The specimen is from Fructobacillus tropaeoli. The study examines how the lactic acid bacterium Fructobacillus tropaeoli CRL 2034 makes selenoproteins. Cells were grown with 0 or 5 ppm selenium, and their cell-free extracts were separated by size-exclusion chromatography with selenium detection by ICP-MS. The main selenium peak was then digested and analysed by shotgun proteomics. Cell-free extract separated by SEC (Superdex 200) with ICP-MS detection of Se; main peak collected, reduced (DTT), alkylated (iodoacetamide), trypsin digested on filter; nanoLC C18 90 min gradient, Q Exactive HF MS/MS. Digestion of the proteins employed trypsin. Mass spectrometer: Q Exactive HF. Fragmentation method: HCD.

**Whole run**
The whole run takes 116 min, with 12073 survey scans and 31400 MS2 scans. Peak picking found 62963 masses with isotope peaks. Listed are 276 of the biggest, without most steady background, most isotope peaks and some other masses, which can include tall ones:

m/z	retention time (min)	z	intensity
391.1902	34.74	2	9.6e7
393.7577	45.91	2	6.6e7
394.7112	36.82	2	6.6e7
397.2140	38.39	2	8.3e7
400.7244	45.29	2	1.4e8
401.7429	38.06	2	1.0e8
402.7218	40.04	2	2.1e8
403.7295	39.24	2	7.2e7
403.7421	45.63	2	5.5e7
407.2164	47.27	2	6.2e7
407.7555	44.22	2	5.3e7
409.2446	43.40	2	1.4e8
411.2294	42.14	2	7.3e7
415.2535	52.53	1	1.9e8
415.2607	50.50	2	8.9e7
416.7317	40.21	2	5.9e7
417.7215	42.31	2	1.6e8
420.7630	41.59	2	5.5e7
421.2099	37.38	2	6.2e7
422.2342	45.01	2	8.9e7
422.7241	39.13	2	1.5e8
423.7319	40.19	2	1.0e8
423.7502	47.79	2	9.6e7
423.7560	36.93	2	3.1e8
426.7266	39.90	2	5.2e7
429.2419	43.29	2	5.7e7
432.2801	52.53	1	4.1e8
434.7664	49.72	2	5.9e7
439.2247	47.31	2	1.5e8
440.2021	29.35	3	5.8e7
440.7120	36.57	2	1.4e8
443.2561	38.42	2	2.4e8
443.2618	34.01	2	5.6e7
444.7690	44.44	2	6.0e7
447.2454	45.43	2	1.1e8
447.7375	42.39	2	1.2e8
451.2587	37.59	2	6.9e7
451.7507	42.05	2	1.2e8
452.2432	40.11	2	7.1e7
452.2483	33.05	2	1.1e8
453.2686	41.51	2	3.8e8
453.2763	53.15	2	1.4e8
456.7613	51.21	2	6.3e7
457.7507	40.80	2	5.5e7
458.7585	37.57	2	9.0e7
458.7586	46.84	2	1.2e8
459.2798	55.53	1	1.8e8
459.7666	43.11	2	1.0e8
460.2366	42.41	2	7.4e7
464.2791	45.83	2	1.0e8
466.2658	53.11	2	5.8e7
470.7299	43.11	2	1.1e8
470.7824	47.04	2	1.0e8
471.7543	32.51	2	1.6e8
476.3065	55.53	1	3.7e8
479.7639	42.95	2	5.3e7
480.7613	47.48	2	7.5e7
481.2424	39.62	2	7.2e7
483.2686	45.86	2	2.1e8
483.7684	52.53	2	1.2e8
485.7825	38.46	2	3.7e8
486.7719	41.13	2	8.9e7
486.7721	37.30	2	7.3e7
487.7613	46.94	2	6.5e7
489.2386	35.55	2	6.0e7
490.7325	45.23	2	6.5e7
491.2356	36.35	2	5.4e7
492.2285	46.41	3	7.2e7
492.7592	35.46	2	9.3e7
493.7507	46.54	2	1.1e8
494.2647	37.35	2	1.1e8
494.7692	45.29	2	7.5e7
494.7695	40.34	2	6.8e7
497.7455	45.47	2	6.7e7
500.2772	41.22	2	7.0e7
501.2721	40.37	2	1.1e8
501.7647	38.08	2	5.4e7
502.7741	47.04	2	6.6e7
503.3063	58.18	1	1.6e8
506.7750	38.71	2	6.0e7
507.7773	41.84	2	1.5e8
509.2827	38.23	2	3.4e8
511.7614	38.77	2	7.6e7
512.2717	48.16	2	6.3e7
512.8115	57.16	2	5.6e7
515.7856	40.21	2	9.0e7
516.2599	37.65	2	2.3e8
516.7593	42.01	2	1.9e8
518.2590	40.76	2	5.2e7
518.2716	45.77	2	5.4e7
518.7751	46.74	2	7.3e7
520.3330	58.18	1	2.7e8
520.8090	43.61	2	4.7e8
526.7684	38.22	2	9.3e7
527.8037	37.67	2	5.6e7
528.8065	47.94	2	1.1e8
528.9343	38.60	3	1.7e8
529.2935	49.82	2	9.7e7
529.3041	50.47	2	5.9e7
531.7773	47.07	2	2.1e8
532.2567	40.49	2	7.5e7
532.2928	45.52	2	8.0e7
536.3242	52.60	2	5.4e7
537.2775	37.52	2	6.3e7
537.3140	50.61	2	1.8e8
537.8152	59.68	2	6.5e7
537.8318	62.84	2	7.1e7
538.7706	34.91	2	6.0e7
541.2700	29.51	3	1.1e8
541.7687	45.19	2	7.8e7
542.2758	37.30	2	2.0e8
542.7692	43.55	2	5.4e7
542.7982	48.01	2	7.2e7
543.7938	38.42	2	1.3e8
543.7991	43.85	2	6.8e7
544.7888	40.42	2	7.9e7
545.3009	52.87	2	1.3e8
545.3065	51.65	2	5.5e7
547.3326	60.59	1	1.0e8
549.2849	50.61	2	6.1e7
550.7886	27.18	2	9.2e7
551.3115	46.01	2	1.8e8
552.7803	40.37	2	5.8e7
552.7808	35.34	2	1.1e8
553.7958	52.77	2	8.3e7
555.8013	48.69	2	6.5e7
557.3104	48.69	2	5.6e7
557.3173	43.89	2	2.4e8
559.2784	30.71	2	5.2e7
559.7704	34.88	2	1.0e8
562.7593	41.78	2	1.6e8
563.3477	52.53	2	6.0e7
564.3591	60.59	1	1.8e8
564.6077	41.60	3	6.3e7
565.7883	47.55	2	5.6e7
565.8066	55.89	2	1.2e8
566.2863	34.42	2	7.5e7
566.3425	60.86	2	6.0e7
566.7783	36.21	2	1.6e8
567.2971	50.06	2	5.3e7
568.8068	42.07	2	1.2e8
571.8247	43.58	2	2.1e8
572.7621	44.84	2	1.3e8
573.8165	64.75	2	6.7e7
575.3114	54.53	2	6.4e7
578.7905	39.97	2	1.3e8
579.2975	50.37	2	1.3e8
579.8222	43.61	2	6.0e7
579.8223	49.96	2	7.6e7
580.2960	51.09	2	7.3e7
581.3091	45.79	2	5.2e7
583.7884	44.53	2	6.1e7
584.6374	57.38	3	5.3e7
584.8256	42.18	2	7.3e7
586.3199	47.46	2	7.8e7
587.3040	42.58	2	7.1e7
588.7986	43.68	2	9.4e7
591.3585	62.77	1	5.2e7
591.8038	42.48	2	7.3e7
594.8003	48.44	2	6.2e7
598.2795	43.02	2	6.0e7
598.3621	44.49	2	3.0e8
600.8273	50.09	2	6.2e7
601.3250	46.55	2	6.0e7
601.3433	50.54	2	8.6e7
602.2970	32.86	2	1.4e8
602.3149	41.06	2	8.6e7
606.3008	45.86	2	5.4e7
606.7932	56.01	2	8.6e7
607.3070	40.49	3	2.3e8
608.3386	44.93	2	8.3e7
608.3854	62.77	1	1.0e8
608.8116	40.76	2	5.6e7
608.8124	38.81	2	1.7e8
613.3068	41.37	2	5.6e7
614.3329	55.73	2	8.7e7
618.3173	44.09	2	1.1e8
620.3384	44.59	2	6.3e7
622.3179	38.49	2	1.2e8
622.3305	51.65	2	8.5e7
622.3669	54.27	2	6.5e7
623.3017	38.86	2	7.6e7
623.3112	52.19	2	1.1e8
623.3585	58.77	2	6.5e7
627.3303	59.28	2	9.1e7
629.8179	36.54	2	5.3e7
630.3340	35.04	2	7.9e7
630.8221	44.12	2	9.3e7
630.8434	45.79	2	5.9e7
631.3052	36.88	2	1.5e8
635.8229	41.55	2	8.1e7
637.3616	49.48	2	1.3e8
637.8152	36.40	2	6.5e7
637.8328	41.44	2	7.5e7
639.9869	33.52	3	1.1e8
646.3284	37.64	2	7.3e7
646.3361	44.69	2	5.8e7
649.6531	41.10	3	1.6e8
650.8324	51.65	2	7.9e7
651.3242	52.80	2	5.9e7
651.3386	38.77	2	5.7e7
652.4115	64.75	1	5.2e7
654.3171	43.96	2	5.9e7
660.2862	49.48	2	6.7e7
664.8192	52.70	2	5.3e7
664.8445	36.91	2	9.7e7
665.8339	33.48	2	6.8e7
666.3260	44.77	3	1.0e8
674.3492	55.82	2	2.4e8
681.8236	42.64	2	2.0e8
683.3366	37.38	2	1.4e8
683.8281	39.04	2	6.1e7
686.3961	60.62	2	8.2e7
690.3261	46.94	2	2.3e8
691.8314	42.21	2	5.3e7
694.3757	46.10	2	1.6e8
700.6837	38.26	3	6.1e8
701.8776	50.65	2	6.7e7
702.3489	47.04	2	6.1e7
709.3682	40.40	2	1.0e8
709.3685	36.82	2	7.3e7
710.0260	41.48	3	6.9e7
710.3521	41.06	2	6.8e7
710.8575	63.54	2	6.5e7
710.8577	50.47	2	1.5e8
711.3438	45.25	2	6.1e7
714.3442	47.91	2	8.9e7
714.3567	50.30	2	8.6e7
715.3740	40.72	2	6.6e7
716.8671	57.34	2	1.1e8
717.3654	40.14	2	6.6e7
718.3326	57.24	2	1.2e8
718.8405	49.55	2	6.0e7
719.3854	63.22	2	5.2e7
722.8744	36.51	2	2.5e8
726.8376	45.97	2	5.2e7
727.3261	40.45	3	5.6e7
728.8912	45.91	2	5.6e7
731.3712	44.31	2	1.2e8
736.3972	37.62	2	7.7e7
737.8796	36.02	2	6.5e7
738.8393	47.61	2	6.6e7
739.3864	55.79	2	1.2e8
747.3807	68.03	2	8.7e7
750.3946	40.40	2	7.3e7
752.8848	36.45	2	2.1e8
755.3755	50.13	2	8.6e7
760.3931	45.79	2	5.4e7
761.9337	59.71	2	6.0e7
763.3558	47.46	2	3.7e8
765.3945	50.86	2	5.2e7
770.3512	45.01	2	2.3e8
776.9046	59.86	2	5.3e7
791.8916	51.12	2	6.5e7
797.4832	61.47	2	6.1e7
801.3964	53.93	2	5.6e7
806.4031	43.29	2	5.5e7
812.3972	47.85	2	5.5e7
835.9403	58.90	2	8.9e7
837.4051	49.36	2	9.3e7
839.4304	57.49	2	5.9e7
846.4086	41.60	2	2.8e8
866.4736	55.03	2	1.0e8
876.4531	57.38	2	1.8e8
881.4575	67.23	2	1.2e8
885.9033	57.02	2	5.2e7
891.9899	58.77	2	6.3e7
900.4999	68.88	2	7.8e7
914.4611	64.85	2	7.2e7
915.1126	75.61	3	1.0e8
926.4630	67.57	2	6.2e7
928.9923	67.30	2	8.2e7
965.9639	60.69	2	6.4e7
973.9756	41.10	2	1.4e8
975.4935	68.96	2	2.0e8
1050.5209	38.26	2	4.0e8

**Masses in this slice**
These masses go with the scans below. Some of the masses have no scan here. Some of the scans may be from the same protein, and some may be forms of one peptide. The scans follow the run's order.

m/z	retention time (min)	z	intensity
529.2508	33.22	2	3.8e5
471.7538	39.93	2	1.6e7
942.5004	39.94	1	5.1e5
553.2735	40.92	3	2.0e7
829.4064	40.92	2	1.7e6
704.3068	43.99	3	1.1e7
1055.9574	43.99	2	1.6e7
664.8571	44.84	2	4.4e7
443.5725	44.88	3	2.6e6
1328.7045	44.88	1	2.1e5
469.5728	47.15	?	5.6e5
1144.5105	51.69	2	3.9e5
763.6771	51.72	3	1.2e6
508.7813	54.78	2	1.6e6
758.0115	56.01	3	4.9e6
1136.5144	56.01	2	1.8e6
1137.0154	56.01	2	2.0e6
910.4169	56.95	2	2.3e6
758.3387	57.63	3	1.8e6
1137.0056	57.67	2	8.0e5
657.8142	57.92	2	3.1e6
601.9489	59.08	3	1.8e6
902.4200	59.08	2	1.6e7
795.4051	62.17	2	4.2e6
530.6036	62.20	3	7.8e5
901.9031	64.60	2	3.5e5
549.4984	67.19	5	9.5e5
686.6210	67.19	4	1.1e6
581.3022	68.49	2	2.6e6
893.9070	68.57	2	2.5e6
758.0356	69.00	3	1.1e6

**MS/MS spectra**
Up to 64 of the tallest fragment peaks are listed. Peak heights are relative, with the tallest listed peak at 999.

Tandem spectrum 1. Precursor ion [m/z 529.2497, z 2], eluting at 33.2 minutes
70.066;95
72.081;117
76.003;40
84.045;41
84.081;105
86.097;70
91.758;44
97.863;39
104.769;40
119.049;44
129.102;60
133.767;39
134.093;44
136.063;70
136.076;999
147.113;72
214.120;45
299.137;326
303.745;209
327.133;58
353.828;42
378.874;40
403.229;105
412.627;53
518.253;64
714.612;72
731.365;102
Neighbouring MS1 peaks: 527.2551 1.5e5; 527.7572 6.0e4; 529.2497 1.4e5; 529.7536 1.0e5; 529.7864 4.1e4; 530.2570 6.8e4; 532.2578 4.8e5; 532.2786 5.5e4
Interpreted peaks:
  147.11 y1
  403.23 y4
  518.25 y5
  731.37 y7
  327.13 b2
  129.10 y1-H2O
  299.14 a2
  214.12 internal-NV
  72.08 V immonium
  84.05 Q-NH3 immonium
  84.08 K-NH3 immonium
  136.08 Y immonium
Shortlist: {"YYNVDGQAK": "98%"}
Source protein: Aminopeptidase (pepN, A0A3F3H8L1)

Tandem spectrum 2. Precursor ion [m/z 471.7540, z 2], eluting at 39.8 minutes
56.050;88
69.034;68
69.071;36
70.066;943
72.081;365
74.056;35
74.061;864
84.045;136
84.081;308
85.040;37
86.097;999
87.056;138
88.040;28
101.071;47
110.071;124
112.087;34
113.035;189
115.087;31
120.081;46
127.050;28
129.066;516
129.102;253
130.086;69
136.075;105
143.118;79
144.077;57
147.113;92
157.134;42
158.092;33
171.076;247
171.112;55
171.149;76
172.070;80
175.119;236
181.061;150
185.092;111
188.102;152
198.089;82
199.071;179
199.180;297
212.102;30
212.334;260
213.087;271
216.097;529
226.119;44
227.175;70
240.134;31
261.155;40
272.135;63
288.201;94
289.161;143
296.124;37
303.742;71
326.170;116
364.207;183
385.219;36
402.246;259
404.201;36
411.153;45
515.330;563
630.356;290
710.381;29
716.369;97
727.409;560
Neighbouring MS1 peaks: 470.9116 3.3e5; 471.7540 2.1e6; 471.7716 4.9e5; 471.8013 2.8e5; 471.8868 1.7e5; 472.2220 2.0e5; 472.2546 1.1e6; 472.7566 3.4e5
Interpreted peaks:
  175.12 y1
  289.16 y2
  402.25 y3
  515.33 y4
  630.36 y5
  727.41 y6
  364.21 y6(2+)
  216.10 b2
  158.09 y1-NH3
  272.14 y2-NH3
  385.22 y3-NH3
  710.38 y6-NH3
  198.09 b2-H2O
  199.07 b2-NH3
  296.12 b3-NH3
  411.15 b4-NH3
  74.06 a1
  188.10 a2
  185.09 internal-PD-CO
  199.18 internal-LL-CO
  212.10 internal-NP
  213.09 internal-PD
  227.18 internal-LL
  326.17 internal-PDL
  70.07 P immonium
  86.10 L/I immonium
  87.06 N immonium
  88.04 D immonium
  112.09 R-NH3 immonium
Shortlist: {"TNPDLLNR": "99%"}
Source protein: DNA-directed RNA polymerase subunit beta (rpoB, A0A3F3HHE0)

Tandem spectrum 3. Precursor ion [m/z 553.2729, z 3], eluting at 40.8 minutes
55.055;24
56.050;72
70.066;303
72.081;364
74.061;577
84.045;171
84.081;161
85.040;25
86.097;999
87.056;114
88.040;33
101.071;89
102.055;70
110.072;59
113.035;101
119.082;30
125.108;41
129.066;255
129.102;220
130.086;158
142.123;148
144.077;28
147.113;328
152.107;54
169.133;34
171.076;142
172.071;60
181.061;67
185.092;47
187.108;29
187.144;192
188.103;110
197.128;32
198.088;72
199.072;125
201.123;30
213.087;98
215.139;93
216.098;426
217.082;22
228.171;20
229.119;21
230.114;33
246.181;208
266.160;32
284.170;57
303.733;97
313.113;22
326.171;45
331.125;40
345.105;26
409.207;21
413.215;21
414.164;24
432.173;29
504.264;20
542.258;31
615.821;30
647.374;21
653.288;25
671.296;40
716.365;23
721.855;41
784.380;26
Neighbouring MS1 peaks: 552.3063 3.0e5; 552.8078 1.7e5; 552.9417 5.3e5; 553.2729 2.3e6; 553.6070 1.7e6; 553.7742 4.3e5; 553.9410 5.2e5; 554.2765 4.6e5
Interpreted peaks:
  147.11 y1
  74.06 y1(2+)
  246.18 y2
  504.26 y4
  615.82 y10(2+)
  721.86 y12(2+)
  216.10 b2
  129.10 y1-H2O
  130.09 y1-NH3
  228.17 y2-H2O
  198.09 b2-H2O
  199.07 b2-NH3
  188.10 a2
  185.09 internal-PD-CO
  201.12 internal-DL-CO
  213.09 internal-PD
  229.12 internal-DL
  326.17 internal-PDL
  70.07 P immonium
  72.08 V immonium
  84.05 E-H2O immonium
  84.08 K-NH3 immonium
  86.10 L/I immonium
  87.06 N immonium
  88.04 D immonium
  102.06 E immonium
Shortlist: {"TNPDLLNRDDEEVK": "90%"}
Source protein: DNA-directed RNA polymerase subunit beta (rpoB, A0A3F3HHE0)

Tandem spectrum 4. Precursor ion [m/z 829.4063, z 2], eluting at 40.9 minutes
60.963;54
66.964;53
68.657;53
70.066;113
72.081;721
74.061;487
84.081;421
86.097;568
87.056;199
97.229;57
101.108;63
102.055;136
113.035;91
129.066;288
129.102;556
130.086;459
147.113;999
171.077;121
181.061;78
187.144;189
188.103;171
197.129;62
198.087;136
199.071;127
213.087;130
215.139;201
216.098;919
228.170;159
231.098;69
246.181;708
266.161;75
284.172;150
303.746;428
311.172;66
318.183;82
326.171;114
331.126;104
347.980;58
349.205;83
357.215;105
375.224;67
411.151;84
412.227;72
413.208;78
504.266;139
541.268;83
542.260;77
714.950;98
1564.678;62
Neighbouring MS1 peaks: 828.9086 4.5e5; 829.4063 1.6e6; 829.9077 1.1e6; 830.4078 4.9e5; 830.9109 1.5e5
Same neutral mass as scan 3, in a different charge state and at about the same time. Shared peaks include that scan's b2, y1, y2 and y4.
Interpreted peaks:
  147.11 y1
  246.18 y2
  375.22 y3
  504.27 y4
  216.10 b2
  129.10 y1-H2O
  130.09 y1-NH3
  228.17 y2-H2O
  357.22 y3-H2O
  198.09 b2-H2O
  199.07 b2-NH3
  411.15 b4-NH3
  74.06 a1
  188.10 a2
  213.09 internal-PD
  326.17 internal-PDL
  70.07 P immonium
  72.08 V immonium
  84.08 K-NH3 immonium
  86.10 L/I immonium
  87.06 N immonium
  101.11 K immonium
  102.06 E immonium
Shortlist: {"TNPDLLNRDDEEVK": "90%"}
Source protein: DNA-directed RNA polymerase subunit beta (rpoB, A0A3F3HHE0)

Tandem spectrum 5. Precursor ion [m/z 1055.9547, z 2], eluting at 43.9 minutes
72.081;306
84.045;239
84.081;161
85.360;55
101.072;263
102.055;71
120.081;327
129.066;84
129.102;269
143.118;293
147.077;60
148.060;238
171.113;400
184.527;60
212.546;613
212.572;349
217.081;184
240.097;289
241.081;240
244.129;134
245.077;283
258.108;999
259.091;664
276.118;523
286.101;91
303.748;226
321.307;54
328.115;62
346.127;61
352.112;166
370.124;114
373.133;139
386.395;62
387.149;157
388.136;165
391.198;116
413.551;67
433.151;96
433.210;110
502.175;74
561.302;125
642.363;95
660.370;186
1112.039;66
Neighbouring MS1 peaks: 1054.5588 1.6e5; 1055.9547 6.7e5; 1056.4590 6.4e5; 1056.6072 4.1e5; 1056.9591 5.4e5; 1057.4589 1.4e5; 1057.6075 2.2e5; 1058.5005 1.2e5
Interpreted peaks:
  148.06 y1
  276.12 y2
  171.11 b2
  433.21 b4
  561.30 b5
  660.37 b6
  258.11 y2-H2O
  259.09 y2-NH3
  387.15 y3-H2O
  388.14 y3-NH3
  502.18 y4-H2O
  642.36 b6-H2O
  143.12 a2
  129.07 internal-AG
  217.08 internal-TD
  244.13 internal-DK
  245.08 internal-ED
  373.13 internal-DEQ
  391.20 internal-FDK
  72.08 V immonium
  84.05 E-H2O immonium
  84.08 K-NH3 immonium
  101.07 Q immonium
  102.06 E immonium
  120.08 F immonium
Shortlist: {"VAFDKVEEDAGQNSTDEQE": "90%"}
Source protein: DNA-directed RNA polymerase subunit beta (rpoB, A0A3F3HHE0)

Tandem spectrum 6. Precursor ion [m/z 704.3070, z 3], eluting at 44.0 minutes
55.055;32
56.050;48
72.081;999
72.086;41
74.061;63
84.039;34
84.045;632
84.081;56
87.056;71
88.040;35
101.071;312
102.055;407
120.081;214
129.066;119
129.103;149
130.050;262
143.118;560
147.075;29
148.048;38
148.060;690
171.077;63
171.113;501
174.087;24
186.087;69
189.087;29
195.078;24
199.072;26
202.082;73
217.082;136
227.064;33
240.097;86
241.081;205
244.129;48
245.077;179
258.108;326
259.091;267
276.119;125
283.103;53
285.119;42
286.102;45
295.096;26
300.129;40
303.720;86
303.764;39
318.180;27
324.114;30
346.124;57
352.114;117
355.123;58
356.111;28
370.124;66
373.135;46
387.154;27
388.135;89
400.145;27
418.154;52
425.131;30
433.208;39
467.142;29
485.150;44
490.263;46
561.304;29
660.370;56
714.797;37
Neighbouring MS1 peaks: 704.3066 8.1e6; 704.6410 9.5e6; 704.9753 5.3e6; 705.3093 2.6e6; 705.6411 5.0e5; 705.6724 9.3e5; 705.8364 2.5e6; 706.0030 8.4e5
The same neutral mass as scan 5, in a different charge state and at about the same time. Recurring here: scan 5's b2, b4, b5, b6, y1 and y2.
Interpreted peaks:
  148.06 y1
  276.12 y2
  171.11 b2
  318.18 b3
  433.21 b4
  561.30 b5
  660.37 b6
  130.05 y1-H2O
  258.11 y2-H2O
  259.09 y2-NH3
  387.15 y3-H2O
  388.14 y3-NH3
  143.12 a2
  129.07 internal-AG
  171.08 internal-ST-H2O
  174.09 internal-NS-CO
  186.09 internal-GQ
  189.09 internal-ST
  199.07 internal-TD-H2O
  202.08 internal-NS
  217.08 internal-TD
  227.06 internal-ED-H2O
  244.13 internal-DK
  245.08 internal-ED
  300.13 internal-GQN
  346.12 internal-TDE
  355.12 internal-DEQ-H2O
  373.14 internal-DEQ
  418.15 internal-NSTD
  490.26 internal-FDKV
  72.08 V immonium
  74.06 T immonium
  84.05 E-H2O immonium
  84.08 K-NH3 immonium
  87.06 N immonium
  88.04 D immonium
  101.07 Q immonium
  102.06 E immonium
  120.08 F immonium
Shortlist: {"VAFDKVEEDAGQNSTDEQE": "90%"}
Source protein: DNA-directed RNA polymerase subunit beta (rpoB, A0A3F3HHE0)

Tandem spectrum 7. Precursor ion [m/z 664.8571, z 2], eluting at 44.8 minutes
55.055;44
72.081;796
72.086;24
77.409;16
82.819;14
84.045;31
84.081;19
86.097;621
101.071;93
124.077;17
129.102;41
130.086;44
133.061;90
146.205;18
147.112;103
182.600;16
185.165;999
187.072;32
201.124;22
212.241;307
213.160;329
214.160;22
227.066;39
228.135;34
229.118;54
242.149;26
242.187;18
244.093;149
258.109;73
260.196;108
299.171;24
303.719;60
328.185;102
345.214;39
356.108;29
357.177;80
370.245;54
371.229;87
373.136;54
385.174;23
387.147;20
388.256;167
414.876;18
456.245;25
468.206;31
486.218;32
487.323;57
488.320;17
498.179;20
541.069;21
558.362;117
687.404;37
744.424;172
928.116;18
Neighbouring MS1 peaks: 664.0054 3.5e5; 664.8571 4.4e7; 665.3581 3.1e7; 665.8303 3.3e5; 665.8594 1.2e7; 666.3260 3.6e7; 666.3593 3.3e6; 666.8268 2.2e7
Interpreted peaks:
  147.11 y1
  260.20 y2
  388.26 y3
  487.32 y4
  558.36 y5
  687.40 y6
  744.42 y7
  213.16 b2
  328.19 b3
  456.25 b4
  129.10 y1-H2O
  130.09 y1-NH3
  242.19 y2-H2O
  370.25 y3-H2O
  371.23 y3-NH3
  185.17 a2
  187.07 internal-EG
  201.12 internal-LD-CO
  228.14 internal-VQ
  229.12 internal-LD
  242.15 internal-QL
  244.09 internal-DQ
  258.11 internal-QE
  299.17 internal-AVQ
  357.18 internal-LDQ
  373.14 internal-DQE
  486.22 internal-LDQE
  72.08 V immonium
  84.05 E-H2O immonium
  84.08 K-NH3 immonium
  86.10 L/I immonium
  101.07 Q immonium
Shortlist: {"VLDQEGEAVQLK": "99%"}
Source protein: DNA-directed RNA polymerase subunit beta (rpoB, A0A3F3HHE0)

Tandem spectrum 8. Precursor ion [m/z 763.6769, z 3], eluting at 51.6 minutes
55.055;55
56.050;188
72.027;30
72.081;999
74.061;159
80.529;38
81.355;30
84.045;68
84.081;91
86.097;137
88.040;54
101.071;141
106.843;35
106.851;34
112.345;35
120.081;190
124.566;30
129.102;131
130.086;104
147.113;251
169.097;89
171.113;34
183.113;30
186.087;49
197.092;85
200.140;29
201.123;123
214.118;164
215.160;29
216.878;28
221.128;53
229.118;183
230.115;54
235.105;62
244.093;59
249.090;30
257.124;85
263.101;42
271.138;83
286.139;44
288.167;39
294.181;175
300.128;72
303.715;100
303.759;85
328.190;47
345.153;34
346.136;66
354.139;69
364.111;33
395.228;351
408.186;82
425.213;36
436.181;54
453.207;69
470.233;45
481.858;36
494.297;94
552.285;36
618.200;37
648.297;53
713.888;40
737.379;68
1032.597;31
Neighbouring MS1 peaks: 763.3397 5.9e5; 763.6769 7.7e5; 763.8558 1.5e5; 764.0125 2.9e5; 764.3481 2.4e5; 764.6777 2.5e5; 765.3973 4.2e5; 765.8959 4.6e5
Interpreted peaks:
  147.11 y1
  74.06 y1(2+)
  294.18 y2
  395.23 y3
  494.30 y4
  737.38 y6
  214.12 b2
  271.14 b3
  470.23 b5
  129.10 y1-H2O
  130.09 y1-NH3
  197.09 b2-NH3
  453.21 b5-NH3
  171.11 internal-AV
  183.11 internal-VT-H2O
  186.09 internal-GQ
  201.12 internal-VT
  235.11 internal-DF-CO
  244.09 internal-DQ
  249.09 internal-TM[Oxidation]
  257.12 internal-GQA
  263.10 internal-DF
  286.14 internal-AVD
  300.13 internal-NGQ
  72.08 V immonium
  84.05 Q-NH3 immonium
  84.08 K-NH3 immonium
  88.04 D immonium
  101.07 Q immonium
  120.08 F immonium
Shortlist: {"VNGQAVDFTM[Oxidation]DNDQDQVTFK selected as M+1": "90%"}
Source protein: Aminopeptidase (pepN, A0A3F3H8L1)

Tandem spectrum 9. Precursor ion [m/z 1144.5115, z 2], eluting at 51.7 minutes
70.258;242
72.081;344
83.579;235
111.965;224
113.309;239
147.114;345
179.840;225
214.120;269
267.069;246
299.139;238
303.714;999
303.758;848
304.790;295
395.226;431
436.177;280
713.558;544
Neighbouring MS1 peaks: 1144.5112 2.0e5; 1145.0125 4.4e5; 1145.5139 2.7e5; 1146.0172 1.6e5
Interpreted peaks:
  147.11 y1
  395.23 y3
  214.12 b2
  72.08 V immonium
Shortlist: {"VNGQAVDFTM[Oxidation]DNDQDQVTFK": "60%"}
Source protein: Aminopeptidase (pepN, A0A3F3H8L1), if the peptide is right

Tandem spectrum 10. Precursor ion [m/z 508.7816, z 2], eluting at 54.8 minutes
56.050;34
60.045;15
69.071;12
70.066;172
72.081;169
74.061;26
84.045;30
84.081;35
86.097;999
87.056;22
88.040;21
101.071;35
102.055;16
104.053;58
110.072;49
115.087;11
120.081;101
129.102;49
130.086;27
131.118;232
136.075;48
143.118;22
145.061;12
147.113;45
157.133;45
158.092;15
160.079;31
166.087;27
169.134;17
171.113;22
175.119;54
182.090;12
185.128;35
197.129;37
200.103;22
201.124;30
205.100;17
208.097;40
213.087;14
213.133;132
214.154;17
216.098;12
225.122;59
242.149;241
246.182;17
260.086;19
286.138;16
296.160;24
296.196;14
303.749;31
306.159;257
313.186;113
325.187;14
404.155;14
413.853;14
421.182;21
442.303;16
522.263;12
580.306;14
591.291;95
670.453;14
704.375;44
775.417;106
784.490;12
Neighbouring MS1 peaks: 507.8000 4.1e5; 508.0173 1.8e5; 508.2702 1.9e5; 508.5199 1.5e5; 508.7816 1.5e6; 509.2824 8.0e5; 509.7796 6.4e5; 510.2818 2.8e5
Interpreted peaks:
  175.12 y1
  306.16 y2
  421.18 y3
  591.29 y5
  704.38 y6
  775.42 y7
  242.15 b2
  313.19 b3
  158.09 y1-NH3
  404.16 y3-NH3
  225.12 b2-NH3
  296.16 b3-NH3
  214.15 a2
  143.12 internal-LG-CO
  157.13 internal-AL-CO
  171.11 internal-LG
  185.13 internal-AL
  200.10 internal-QA
  286.14 internal-GLD
  84.05 Q-NH3 immonium
  86.10 L/I immonium
  88.04 D immonium
  101.07 Q immonium
  104.05 M immonium
Shortlist: {"LQALGLDMR": "99%"}
Source protein: DNA-directed RNA polymerase subunit beta (rpoB, A0A3F3HHE0)

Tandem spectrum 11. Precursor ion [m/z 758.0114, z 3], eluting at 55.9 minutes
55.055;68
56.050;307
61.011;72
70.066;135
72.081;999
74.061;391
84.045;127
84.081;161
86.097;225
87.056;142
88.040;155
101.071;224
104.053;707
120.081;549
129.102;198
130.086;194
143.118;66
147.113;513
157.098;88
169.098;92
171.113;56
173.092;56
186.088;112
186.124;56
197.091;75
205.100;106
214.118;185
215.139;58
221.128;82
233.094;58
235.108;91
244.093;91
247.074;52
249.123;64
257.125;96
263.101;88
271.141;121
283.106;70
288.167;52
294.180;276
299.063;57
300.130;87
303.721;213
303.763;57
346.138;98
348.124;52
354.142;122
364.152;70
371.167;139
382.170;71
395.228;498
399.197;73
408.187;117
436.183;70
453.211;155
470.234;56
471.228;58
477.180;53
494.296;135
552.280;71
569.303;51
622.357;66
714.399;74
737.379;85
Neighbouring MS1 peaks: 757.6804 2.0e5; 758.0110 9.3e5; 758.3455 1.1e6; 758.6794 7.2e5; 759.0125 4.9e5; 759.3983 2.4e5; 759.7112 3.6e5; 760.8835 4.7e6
Interpreted peaks:
  147.11 y1
  74.06 y1(2+)
  294.18 y2
  395.23 y3
  494.30 y4
  622.36 y5
  737.38 y6
  214.12 b2
  271.14 b3
  399.20 b4
  470.23 b5
  569.30 b6
  129.10 y1-H2O
  130.09 y1-NH3
  197.09 b2-NH3
  382.17 b4-NH3
  453.21 b5-NH3
  552.28 b6-NH3
  186.12 a2
  143.12 internal-AV-CO
  171.11 internal-AV
  186.09 internal-GQ
  205.10 internal-TM-CO
  221.13 internal-FT-CO
  233.09 internal-TM
  235.11 internal-DF-CO
  244.09 internal-DQ
  247.07 internal-MD
  249.12 internal-FT
  257.13 internal-GQA
  263.10 internal-DF
  300.13 internal-NGQ
  346.14 internal-DFT-H2O
  348.12 internal-TMD
  364.15 internal-DFT
  371.17 internal-NGQA
  72.08 V immonium
  84.05 Q-NH3 immonium
  84.08 K-NH3 immonium
  87.06 N immonium
  88.04 D immonium
  101.07 Q immonium
  104.05 M immonium
  120.08 F immonium
Shortlist: {"VNGQAVDFTMDNDQDQVTFK": "99%"}
Source protein: Aminopeptidase (pepN, A0A3F3H8L1)

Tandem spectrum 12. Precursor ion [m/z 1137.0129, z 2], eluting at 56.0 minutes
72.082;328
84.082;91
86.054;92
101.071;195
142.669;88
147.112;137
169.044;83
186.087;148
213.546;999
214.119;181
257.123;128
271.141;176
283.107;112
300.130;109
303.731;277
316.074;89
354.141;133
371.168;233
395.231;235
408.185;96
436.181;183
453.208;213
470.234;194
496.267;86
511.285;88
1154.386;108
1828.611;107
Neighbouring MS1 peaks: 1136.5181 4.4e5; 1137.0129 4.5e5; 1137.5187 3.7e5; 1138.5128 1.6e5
Interpreted peaks:
  147.11 y1
  395.23 y3
  214.12 b2
  271.14 b3
  470.23 b5
  453.21 b5-NH3
  257.12 internal-GQA
  300.13 internal-NGQ
  371.17 internal-NGQA
  72.08 V immonium
  84.08 K-NH3 immonium
  101.07 Q immonium
Shortlist: {"VNGQAVDFTMDNDQDQVTFK selected as M+1": "85%"}
Source protein: Aminopeptidase (pepN, A0A3F3H8L1)

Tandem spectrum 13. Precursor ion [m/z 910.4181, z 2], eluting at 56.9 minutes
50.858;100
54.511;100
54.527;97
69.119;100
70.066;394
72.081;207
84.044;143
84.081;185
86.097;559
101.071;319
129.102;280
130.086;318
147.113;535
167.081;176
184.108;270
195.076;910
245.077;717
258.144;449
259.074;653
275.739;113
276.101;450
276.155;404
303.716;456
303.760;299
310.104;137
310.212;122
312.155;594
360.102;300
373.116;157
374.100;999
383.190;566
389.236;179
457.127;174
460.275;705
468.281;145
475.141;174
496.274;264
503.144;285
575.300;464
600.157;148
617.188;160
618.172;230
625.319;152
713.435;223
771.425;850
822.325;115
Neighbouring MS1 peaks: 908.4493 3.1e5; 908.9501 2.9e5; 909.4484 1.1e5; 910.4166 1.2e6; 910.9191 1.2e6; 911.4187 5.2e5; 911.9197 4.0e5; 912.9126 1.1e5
Interpreted peaks:
  147.11 y1
  276.16 y2
  389.24 y3
  460.28 y4
  575.30 y5
  771.43 y7
  276.10 b2
  129.10 y1-H2O
  130.09 y1-NH3
  258.14 y2-H2O
  259.07 b2-NH3
  373.12 b3-H2O
  374.10 b3-NH3
  503.14 b4-NH3
  617.19 b5-H2O
  618.17 b5-NH3
  101.07 a1
  245.08 internal-DE
  310.21 internal-VLP
  312.16 internal-PVD
  360.10 internal-DED
  383.19 internal-PVDA
  496.27 internal-PVDAL
  625.32 internal-PVDALE
  70.07 P immonium
  72.08 V immonium
  84.04 E-H2O immonium
  84.08 K-NH3 immonium
  86.10 L/I immonium
Shortlist: {"QM[Oxidation]DEDDSVLPVDALEK": "90%"}
Source protein: DNA-directed RNA polymerase subunit beta (rpoB, A0A3F3HHE0)

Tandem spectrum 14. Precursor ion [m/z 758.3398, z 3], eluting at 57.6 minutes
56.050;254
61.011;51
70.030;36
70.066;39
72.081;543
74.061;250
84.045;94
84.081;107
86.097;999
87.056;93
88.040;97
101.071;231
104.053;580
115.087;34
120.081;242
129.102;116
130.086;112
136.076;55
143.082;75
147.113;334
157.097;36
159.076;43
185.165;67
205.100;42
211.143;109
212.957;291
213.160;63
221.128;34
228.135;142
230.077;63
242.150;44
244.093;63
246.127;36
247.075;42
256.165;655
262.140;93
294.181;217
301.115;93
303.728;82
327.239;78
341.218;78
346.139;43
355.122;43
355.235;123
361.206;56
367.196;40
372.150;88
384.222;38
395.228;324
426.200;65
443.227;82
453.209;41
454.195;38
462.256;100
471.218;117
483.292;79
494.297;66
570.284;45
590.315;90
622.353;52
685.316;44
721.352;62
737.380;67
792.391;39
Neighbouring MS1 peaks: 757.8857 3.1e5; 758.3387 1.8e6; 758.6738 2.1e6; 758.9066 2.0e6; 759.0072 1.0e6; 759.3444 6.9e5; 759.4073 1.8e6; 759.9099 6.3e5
Compared with scan 11, the neutral mass is about 0.99 Da heavier. The peaks in common include that scan's y1, y1(2+), y2, y3, y4, y5 and y6. Moved by the same mass: that scan's b5 to 471.22, b6 to 570.28.
Interpreted peaks:
  147.11 y1
  74.06 y1(2+)
  294.18 y2
  395.23 y3
  494.30 y4
  622.35 y5
  737.38 y6
  471.22 b5
  570.28 b6
  685.32 b7
  129.10 y1-H2O
  130.09 y1-NH3
  453.21 b5-H2O
  454.20 b5-NH3
  443.23 a5
  301.12 internal-N[Deamidated]GQ
  372.15 internal-QDQ
  72.08 V immonium
  84.05 Q-NH3 immonium
  84.08 K-NH3 immonium
  87.06 N immonium
  88.04 D immonium
  101.07 Q immonium
  104.05 M immonium
  120.08 F immonium
Shortlist: {"VN[Deamidated]GQAVDFTMDNDQDQVTFK": "90%"}
Source protein: Aminopeptidase (pepN, A0A3F3H8L1)

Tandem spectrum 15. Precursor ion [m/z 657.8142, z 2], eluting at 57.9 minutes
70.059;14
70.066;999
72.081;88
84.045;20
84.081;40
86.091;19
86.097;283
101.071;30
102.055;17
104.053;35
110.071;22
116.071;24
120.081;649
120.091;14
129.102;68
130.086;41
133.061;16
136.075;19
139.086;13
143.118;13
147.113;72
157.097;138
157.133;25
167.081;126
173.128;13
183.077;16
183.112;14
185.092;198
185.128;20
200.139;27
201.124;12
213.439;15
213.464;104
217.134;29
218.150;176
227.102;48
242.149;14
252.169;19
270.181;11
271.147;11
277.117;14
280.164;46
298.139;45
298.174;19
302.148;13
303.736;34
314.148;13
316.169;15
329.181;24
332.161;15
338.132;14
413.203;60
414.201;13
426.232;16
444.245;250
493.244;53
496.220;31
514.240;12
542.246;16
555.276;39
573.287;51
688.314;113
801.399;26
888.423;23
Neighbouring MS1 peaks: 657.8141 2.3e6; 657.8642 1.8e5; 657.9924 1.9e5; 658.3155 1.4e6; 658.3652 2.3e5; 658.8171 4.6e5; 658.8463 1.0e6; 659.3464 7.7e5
Interpreted peaks:
  147.11 y1
  218.15 y2
  444.25 y4
  573.29 y5
  688.31 y6
  801.40 y7
  888.42 y8
  493.24 y9(2+)
  183.08 b2
  129.10 y1-H2O
  130.09 y1-NH3
  200.14 y2-H2O
  201.12 y2-NH3
  329.18 y3-H2O
  426.23 y4-H2O
  555.28 y5-H2O
  496.22 b5-H2O
  84.05 a1
  302.15 a3
  157.10 internal-PS-CO
  167.08 internal-PS-H2O
  185.09 internal-PS
  227.10 internal-EP
  280.16 internal-PSI-H2O
  298.14 internal-PEA
  298.17 internal-PSI
  314.15 internal-FPS-H2O
  332.16 internal-FPS
  413.20 internal-PSID
  542.25 internal-PSIDE
  70.07 P immonium
  84.08 K-NH3 immonium
  86.10 L/I immonium
  101.07 Q immonium
  102.06 E immonium
  120.08 F immonium
Shortlist: {"[Gln->pyro-Glu]-QAFPSIDEPEAK": "99%"}
Source protein: Aminopeptidase (pepN, A0A3F3H8L1)

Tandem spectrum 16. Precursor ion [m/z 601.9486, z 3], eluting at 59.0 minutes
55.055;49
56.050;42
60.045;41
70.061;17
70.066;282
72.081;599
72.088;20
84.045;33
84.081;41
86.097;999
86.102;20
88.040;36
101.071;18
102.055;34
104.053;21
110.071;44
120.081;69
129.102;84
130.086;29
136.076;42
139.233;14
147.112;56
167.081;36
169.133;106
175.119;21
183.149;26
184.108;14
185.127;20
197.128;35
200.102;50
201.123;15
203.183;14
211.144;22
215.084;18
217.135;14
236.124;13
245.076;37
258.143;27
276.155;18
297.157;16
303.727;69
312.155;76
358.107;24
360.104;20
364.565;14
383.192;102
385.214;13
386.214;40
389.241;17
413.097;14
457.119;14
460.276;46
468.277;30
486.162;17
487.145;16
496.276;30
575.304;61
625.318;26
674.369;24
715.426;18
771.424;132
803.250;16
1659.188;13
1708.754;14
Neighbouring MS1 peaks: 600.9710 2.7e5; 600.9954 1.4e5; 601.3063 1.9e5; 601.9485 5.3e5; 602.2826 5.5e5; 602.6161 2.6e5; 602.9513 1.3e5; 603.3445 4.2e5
Against scan 13, this peptide measures about 16.00 Da lighter. Recurring here: that scan's y1, y2, y3, y4, y5 and y7.
Interpreted peaks:
  147.11 y1
  276.16 y2
  389.24 y3
  460.28 y4
  575.30 y5
  674.37 y6
  771.42 y7
  386.21 y7(2+)
  129.10 y1-H2O
  130.09 y1-NH3
  258.14 y2-H2O
  358.11 b3-NH3
  486.16 b4-H2O
  487.15 b4-NH3
  803.25 b7-H2O
  101.07 a1
  169.13 internal-PV-CO
  183.15 internal-LP-CO
  185.13 internal-AL
  197.13 internal-PV
  211.14 internal-LP
  245.08 internal-DE
  312.16 internal-PVD
  360.10 internal-DED
  383.19 internal-PVDA
  496.28 internal-PVDAL
  625.32 internal-PVDALE
  60.05 S immonium
  70.07 P immonium
  72.08 V immonium
  84.05 E-H2O immonium
  84.08 K-NH3 immonium
  86.10 L/I immonium
  88.04 D immonium
  102.06 E immonium
  104.05 M immonium
Shortlist: {"QMDEDDSVLPVDALEK": "90%"}
Source protein: DNA-directed RNA polymerase subunit beta (rpoB, A0A3F3HHE0)

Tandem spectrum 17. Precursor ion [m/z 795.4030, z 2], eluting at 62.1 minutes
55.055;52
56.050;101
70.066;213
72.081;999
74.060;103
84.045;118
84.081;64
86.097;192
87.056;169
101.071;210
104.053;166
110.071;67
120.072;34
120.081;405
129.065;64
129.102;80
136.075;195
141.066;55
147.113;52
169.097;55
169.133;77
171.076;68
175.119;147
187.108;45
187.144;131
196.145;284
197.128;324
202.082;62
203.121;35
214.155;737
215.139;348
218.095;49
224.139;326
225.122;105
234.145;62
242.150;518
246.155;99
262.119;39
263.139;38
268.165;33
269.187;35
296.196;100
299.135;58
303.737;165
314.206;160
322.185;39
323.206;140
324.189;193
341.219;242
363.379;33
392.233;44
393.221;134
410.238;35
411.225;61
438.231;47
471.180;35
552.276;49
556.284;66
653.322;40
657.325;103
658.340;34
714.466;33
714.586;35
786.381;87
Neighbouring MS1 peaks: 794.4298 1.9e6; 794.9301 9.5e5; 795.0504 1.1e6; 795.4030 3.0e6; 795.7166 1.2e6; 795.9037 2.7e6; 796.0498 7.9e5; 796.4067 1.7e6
Interpreted peaks:
  175.12 y1
  246.16 y2
  393.22 y3
  556.28 y4
  657.33 y5
  786.38 y6
  242.15 b2
  341.22 b3
  224.14 b2-H2O
  225.12 b2-NH3
  323.21 b3-H2O
  324.19 b3-NH3
  410.24 b4-H2O
  411.23 b4-NH3
  101.07 a1
  214.16 a2
  169.10 internal-VS-H2O
  187.11 internal-VS
  72.08 V immonium
  74.06 T immonium
  84.05 E-H2O immonium
  86.10 L/I immonium
  120.08 F immonium
  136.08 Y immonium
Shortlist: {"QLVSTQFETYFAR": "99%"}
Source protein: Aminopeptidase (pepN, A0A3F3H8L1)
Another precursor seems to contribute: ALHGTTTANFSNMVEGVTNGFSK (3+), giving y1 147.11, y2 234.15, b3 322.19, y4 438.23, y5 552.28, y6 653.32

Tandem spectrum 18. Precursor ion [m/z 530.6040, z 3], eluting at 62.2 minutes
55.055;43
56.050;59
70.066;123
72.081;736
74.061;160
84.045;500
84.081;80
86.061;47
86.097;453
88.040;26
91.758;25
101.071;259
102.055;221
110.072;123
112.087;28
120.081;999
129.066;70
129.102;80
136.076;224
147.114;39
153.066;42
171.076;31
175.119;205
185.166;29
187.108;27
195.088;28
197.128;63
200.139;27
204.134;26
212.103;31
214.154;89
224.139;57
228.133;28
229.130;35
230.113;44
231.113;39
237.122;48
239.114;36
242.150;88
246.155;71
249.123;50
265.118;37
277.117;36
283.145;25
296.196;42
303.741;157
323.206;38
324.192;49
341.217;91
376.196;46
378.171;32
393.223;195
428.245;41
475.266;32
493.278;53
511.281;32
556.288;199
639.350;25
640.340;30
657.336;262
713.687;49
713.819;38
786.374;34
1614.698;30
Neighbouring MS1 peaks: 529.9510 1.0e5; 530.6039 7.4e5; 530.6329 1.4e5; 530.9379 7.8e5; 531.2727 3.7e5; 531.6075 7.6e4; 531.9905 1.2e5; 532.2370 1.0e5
Same neutral mass as scan 17, at another charge and at about the same time. Shared peaks include that scan's b2, b3, y1, y2, y3, y4, y5 and y6.
Interpreted peaks:
  175.12 y1
  246.16 y2
  393.22 y3
  556.29 y4
  657.34 y5
  786.37 y6
  242.15 b2
  341.22 b3
  428.25 b4
  229.13 y2-NH3
  376.20 y3-NH3
  224.14 b2-H2O
  323.21 b3-H2O
  324.19 b3-NH3
  511.28 b5-H2O
  639.35 b6-H2O
  101.07 a1
  214.15 a2
  187.11 internal-VS
  212.10 internal-TQ-H2O
  230.11 internal-TQ
  237.12 internal-TY-CO
  249.12 internal-FE-CO
  265.12 internal-TY
  277.12 internal-FE
  72.08 V immonium
  74.06 T immonium
  84.05 E-H2O immonium
  86.10 L/I immonium
  102.06 E immonium
  112.09 R-NH3 immonium
  120.08 F immonium
  136.08 Y immonium
Shortlist: {"QLVSTQFETYFAR": "99%"}
Source protein: Aminopeptidase (pepN, A0A3F3H8L1)

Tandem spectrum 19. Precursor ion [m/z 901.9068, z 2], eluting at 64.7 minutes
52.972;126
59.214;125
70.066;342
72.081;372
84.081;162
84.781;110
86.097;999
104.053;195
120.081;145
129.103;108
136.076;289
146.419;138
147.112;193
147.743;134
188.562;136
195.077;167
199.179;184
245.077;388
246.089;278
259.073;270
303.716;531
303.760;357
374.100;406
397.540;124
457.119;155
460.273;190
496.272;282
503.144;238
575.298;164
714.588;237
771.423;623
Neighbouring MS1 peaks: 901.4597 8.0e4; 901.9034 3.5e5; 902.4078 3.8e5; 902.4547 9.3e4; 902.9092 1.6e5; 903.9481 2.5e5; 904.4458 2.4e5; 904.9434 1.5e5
Relative to scan 13, the neutral mass is about 17.02 Da lighter. The peaks in common include that scan's y1, y4, y5 and y7. Moved by the same mass: that scan's b2 to 259.07.
Interpreted peaks:
  147.11 y1
  460.27 y4
  575.30 y5
  771.42 y7
  259.07 b2
  374.10 b3
  503.14 b4
  129.10 y1-H2O
  195.08 b2-CH4SO
  245.08 internal-DE
  496.27 internal-PVDAL
  70.07 P immonium
  72.08 V immonium
  84.08 K-NH3 immonium
  86.10 L/I immonium
  104.05 M immonium
Shortlist: {"[Gln->pyro-Glu]-QM[Oxidation]DEDDSVLPVDALEK": "90%"}
Source protein: DNA-directed RNA polymerase subunit beta (rpoB, A0A3F3HHE0)

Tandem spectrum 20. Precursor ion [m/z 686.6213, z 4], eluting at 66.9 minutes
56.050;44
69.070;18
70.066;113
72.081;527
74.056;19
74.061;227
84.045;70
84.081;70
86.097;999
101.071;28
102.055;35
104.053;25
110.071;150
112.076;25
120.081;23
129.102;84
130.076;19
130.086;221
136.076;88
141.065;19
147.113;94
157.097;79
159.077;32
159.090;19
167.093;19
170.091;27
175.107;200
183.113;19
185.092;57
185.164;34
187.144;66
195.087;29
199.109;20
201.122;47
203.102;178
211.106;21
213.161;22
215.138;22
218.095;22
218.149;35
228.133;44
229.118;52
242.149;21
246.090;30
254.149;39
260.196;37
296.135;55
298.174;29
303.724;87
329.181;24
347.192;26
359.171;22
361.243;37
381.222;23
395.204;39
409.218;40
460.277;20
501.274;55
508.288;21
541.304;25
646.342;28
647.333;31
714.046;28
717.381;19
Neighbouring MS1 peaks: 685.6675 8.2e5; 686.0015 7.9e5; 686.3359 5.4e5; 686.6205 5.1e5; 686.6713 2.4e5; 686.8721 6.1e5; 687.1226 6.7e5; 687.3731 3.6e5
Interpreted peaks:
  147.11 y1
  74.06 y1(2+)
  260.20 y2
  361.24 y3
  203.10 b2
  129.10 y1-H2O
  130.09 y1-NH3
  185.09 b2-H2O
  298.17 b3-H2O
  175.11 a2
  141.07 internal-TG-H2O
  159.08 internal-TG
  167.09 internal-GH-CO
  183.11 internal-VT-H2O
  185.16 internal-LV-CO
  187.14 internal-TI-CO
  195.09 internal-GH
  201.12 internal-VT
  213.16 internal-LV
  215.14 internal-TI
  229.12 internal-DL
  296.14 internal-TGH
  395.20 internal-TGHV
  409.22 internal-ITGH
  72.08 V immonium
  84.05 E-H2O immonium
  84.08 K-NH3 immonium
  86.10 L/I immonium
  101.07 Q immonium
  102.06 E immonium
  110.07 H immonium
Shortlist: {"TTITGHVTTTDLALHQHDLVVETLK": "60%"}
Source protein: Aminopeptidase (pepN, A0A3F3H8L1), if the peptide is right

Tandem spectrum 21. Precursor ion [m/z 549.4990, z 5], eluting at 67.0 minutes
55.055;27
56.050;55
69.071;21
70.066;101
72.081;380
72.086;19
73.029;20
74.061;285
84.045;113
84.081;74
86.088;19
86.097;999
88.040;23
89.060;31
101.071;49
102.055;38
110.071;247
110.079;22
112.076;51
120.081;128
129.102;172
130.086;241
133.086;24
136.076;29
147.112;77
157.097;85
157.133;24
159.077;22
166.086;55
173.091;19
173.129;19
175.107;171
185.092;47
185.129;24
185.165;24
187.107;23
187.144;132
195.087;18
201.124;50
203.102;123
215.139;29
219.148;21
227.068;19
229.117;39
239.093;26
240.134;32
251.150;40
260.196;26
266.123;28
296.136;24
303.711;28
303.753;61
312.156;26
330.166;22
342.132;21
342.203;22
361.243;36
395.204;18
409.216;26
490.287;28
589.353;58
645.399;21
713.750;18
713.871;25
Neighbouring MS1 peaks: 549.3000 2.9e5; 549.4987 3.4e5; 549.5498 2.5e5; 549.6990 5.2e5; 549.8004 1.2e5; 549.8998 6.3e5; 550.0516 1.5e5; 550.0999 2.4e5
Interpreted peaks:
  147.11 y1
  74.06 y1(2+)
  260.20 y2
  361.24 y3
  490.29 y4
  589.35 y5
  203.10 b2
  129.10 y1-H2O
  130.09 y1-NH3
  185.09 b2-H2O
  175.11 a2
  157.13 internal-LA-CO
  159.08 internal-TG
  173.13 internal-VT-CO
  185.13 internal-LA
  187.14 internal-TI-CO
  195.09 internal-GH
  201.12 internal-VT
  215.14 internal-TI
  229.12 internal-DL
  251.15 internal-LH
  266.12 internal-HQ
  296.14 internal-TGH
  312.16 internal-TDL-H2O
  330.17 internal-TDL
  395.20 internal-TGHV
  409.22 internal-ITGH
  72.08 V immonium
  84.05 E-H2O immonium
  84.08 K-NH3 immonium
  86.10 L/I immonium
  88.04 D immonium
  101.07 Q immonium
  102.06 E immonium
  110.07 H immonium
Shortlist: {"TTITGHVTTTDLALHQHDLVVETLK": "90%"}
Source protein: Aminopeptidase (pepN, A0A3F3H8L1)

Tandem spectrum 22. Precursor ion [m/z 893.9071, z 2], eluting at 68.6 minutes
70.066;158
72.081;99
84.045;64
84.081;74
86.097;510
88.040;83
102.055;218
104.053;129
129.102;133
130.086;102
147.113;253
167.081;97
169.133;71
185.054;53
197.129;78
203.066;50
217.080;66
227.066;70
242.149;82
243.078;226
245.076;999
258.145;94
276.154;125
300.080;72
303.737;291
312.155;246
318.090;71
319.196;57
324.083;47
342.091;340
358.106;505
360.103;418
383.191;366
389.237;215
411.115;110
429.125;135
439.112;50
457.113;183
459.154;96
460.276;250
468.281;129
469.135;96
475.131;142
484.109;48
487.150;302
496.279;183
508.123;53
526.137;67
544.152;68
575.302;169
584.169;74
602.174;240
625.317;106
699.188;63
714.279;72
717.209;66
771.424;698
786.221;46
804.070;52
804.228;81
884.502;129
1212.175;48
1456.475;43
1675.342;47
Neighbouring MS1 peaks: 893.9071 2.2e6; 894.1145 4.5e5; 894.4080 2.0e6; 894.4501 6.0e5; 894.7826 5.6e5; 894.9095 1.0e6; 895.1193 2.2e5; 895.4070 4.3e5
Against scan 19, the neutral mass is about 16.00 Da lighter. The peaks in common include that scan's y1, y4, y5 and y7. Shifted by that mass: scan 19's b2 to 243.08, b3 to 358.11, b4 to 487.15.
Interpreted peaks:
  147.11 y1
  276.15 y2
  389.24 y3
  460.28 y4
  575.30 y5
  771.42 y7
  884.50 y8
  243.08 b2
  358.11 b3
  487.15 b4
  602.17 b5
  717.21 b6
  804.23 b7
  129.10 y1-H2O
  130.09 y1-NH3
  258.15 y2-H2O
  469.14 b4-H2O
  584.17 b5-H2O
  699.19 b6-H2O
  786.22 b7-H2O
  84.05 a1
  459.15 a4
  169.13 internal-PV-CO
  185.05 internal-DS-H2O
  197.13 internal-PV
  203.07 internal-DS
  217.08 internal-DE-CO
  227.07 internal-DE-H2O
  245.08 internal-DE
  300.08 internal-DDS-H2O
  312.16 internal-PVD
  318.09 internal-DDS
  342.09 internal-DED-H2O
  360.10 internal-DED
  383.19 internal-PVDA
  475.13 internal-DEDD
  496.28 internal-PVDAL
  625.32 internal-PVDALE
  70.07 P immonium
  72.08 V immonium
  84.08 K-NH3 immonium
  86.10 L/I immonium
  88.04 D immonium
  102.06 E immonium
  104.05 M immonium
Shortlist: {"[Gln->pyro-Glu]-QMDEDDSVLPVDALEK": "99%"}
Source protein: DNA-directed RNA polymerase subunit beta (rpoB, A0A3F3HHE0)

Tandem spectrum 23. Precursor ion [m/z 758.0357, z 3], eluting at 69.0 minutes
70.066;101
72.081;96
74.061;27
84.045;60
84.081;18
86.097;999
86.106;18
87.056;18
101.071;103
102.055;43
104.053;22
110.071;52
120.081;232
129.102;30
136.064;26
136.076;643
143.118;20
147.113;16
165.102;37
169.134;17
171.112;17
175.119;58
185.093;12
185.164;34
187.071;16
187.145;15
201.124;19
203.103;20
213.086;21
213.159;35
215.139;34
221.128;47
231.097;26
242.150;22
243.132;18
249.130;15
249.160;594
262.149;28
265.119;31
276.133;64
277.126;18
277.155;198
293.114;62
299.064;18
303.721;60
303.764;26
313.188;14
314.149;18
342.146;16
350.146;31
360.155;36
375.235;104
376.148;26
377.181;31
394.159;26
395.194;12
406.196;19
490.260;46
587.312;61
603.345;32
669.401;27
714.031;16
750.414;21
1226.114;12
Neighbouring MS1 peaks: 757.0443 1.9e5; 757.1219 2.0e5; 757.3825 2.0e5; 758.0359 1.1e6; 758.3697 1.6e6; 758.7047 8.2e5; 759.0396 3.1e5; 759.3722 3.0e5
Interpreted peaks:
  175.12 y1
  262.15 y2
  375.24 y3
  490.26 y4
  603.35 y5
  750.41 y6
  277.16 b2
  406.20 b3
  249.16 a2
  185.09 internal-PD-CO
  201.12 internal-IS
  203.10 internal-ET-CO
  213.09 internal-PD
  231.10 internal-ET
  265.12 internal-YE-CO
  276.13 internal-FQ
  293.11 internal-YE
  350.15 internal-PDH
  376.15 internal-YET-H2O
  377.18 internal-TFQ
  394.16 internal-YET
  70.07 P immonium
  74.06 T immonium
  84.05 E-H2O immonium
  86.10 L/I immonium
  101.07 Q immonium
  102.06 E immonium
  110.07 H immonium
  120.08 F immonium
  136.08 Y immonium
Shortlist: {"LYETFQPDHYDLFLDISR": "90%"}
Source protein: Aminopeptidase (pepN, A0A3F3H8L1)

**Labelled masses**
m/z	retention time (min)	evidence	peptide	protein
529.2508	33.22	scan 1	YYNVDGQAK	pepN
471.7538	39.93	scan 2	TNPDLLNR	rpoB
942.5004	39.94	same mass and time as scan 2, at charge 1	TNPDLLNR	rpoB
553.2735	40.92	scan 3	TNPDLLNRDDEEVK	rpoB
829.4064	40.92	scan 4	TNPDLLNRDDEEVK	rpoB
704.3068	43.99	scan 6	VAFDKVEEDAGQNSTDEQE	rpoB
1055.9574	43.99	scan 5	VAFDKVEEDAGQNSTDEQE	rpoB
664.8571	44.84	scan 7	VLDQEGEAVQLK	rpoB
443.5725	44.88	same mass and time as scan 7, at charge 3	VLDQEGEAVQLK	rpoB
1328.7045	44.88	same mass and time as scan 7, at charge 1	VLDQEGEAVQLK	rpoB
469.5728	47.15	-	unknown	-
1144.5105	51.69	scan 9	VNGQAVDFTM[Oxidation]DNDQDQVTFK (uncertain)	pepN, if the peptide is right
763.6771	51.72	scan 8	VNGQAVDFTM[Oxidation]DNDQDQVTFK selected as M+1	pepN
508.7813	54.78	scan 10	LQALGLDMR	rpoB
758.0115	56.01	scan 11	VNGQAVDFTMDNDQDQVTFK	pepN
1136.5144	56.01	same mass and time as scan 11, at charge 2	VNGQAVDFTMDNDQDQVTFK	pepN
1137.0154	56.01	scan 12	VNGQAVDFTMDNDQDQVTFK selected as M+1	pepN
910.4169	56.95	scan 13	QM[Oxidation]DEDDSVLPVDALEK	rpoB
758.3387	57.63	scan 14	VN[Deamidated]GQAVDFTMDNDQDQVTFK	pepN
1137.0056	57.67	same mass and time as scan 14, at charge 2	VN[Deamidated]GQAVDFTMDNDQDQVTFK	pepN
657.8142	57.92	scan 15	[Gln->pyro-Glu]-QAFPSIDEPEAK	pepN
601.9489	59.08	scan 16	QMDEDDSVLPVDALEK	rpoB
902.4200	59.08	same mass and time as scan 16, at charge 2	QMDEDDSVLPVDALEK	rpoB
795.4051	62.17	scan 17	QLVSTQFETYFAR	pepN
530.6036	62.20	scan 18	QLVSTQFETYFAR	pepN
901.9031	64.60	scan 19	[Gln->pyro-Glu]-QM[Oxidation]DEDDSVLPVDALEK	rpoB
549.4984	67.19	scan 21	TTITGHVTTTDLALHQHDLVVETLK	pepN
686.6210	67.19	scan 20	TTITGHVTTTDLALHQHDLVVETLK (uncertain)	pepN, if the peptide is right
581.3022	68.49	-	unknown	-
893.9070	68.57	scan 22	[Gln->pyro-Glu]-QMDEDDSVLPVDALEK	rpoB
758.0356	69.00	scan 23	LYETFQPDHYDLFLDISR	pepN

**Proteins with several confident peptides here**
- Scans 1, 8, 11, 12, 14, 15, 17, 18, 21 and 23: 6 peptides of Aminopeptidase (pepN, A0A3F3H8L1). These scans cover residues 7-24, 33-77 and 105-138 of its 850 residues. Scans 9 and 20 may belong here too.
- Scans 2, 3, 4, 5, 6, 7, 10, 13, 16, 19 and 22: 6 peptides of DNA-directed RNA polymerase subunit beta (rpoB, A0A3F3HHE0). These scans cover residues 1133-1169 and 1173-1205 of its 1205 residues.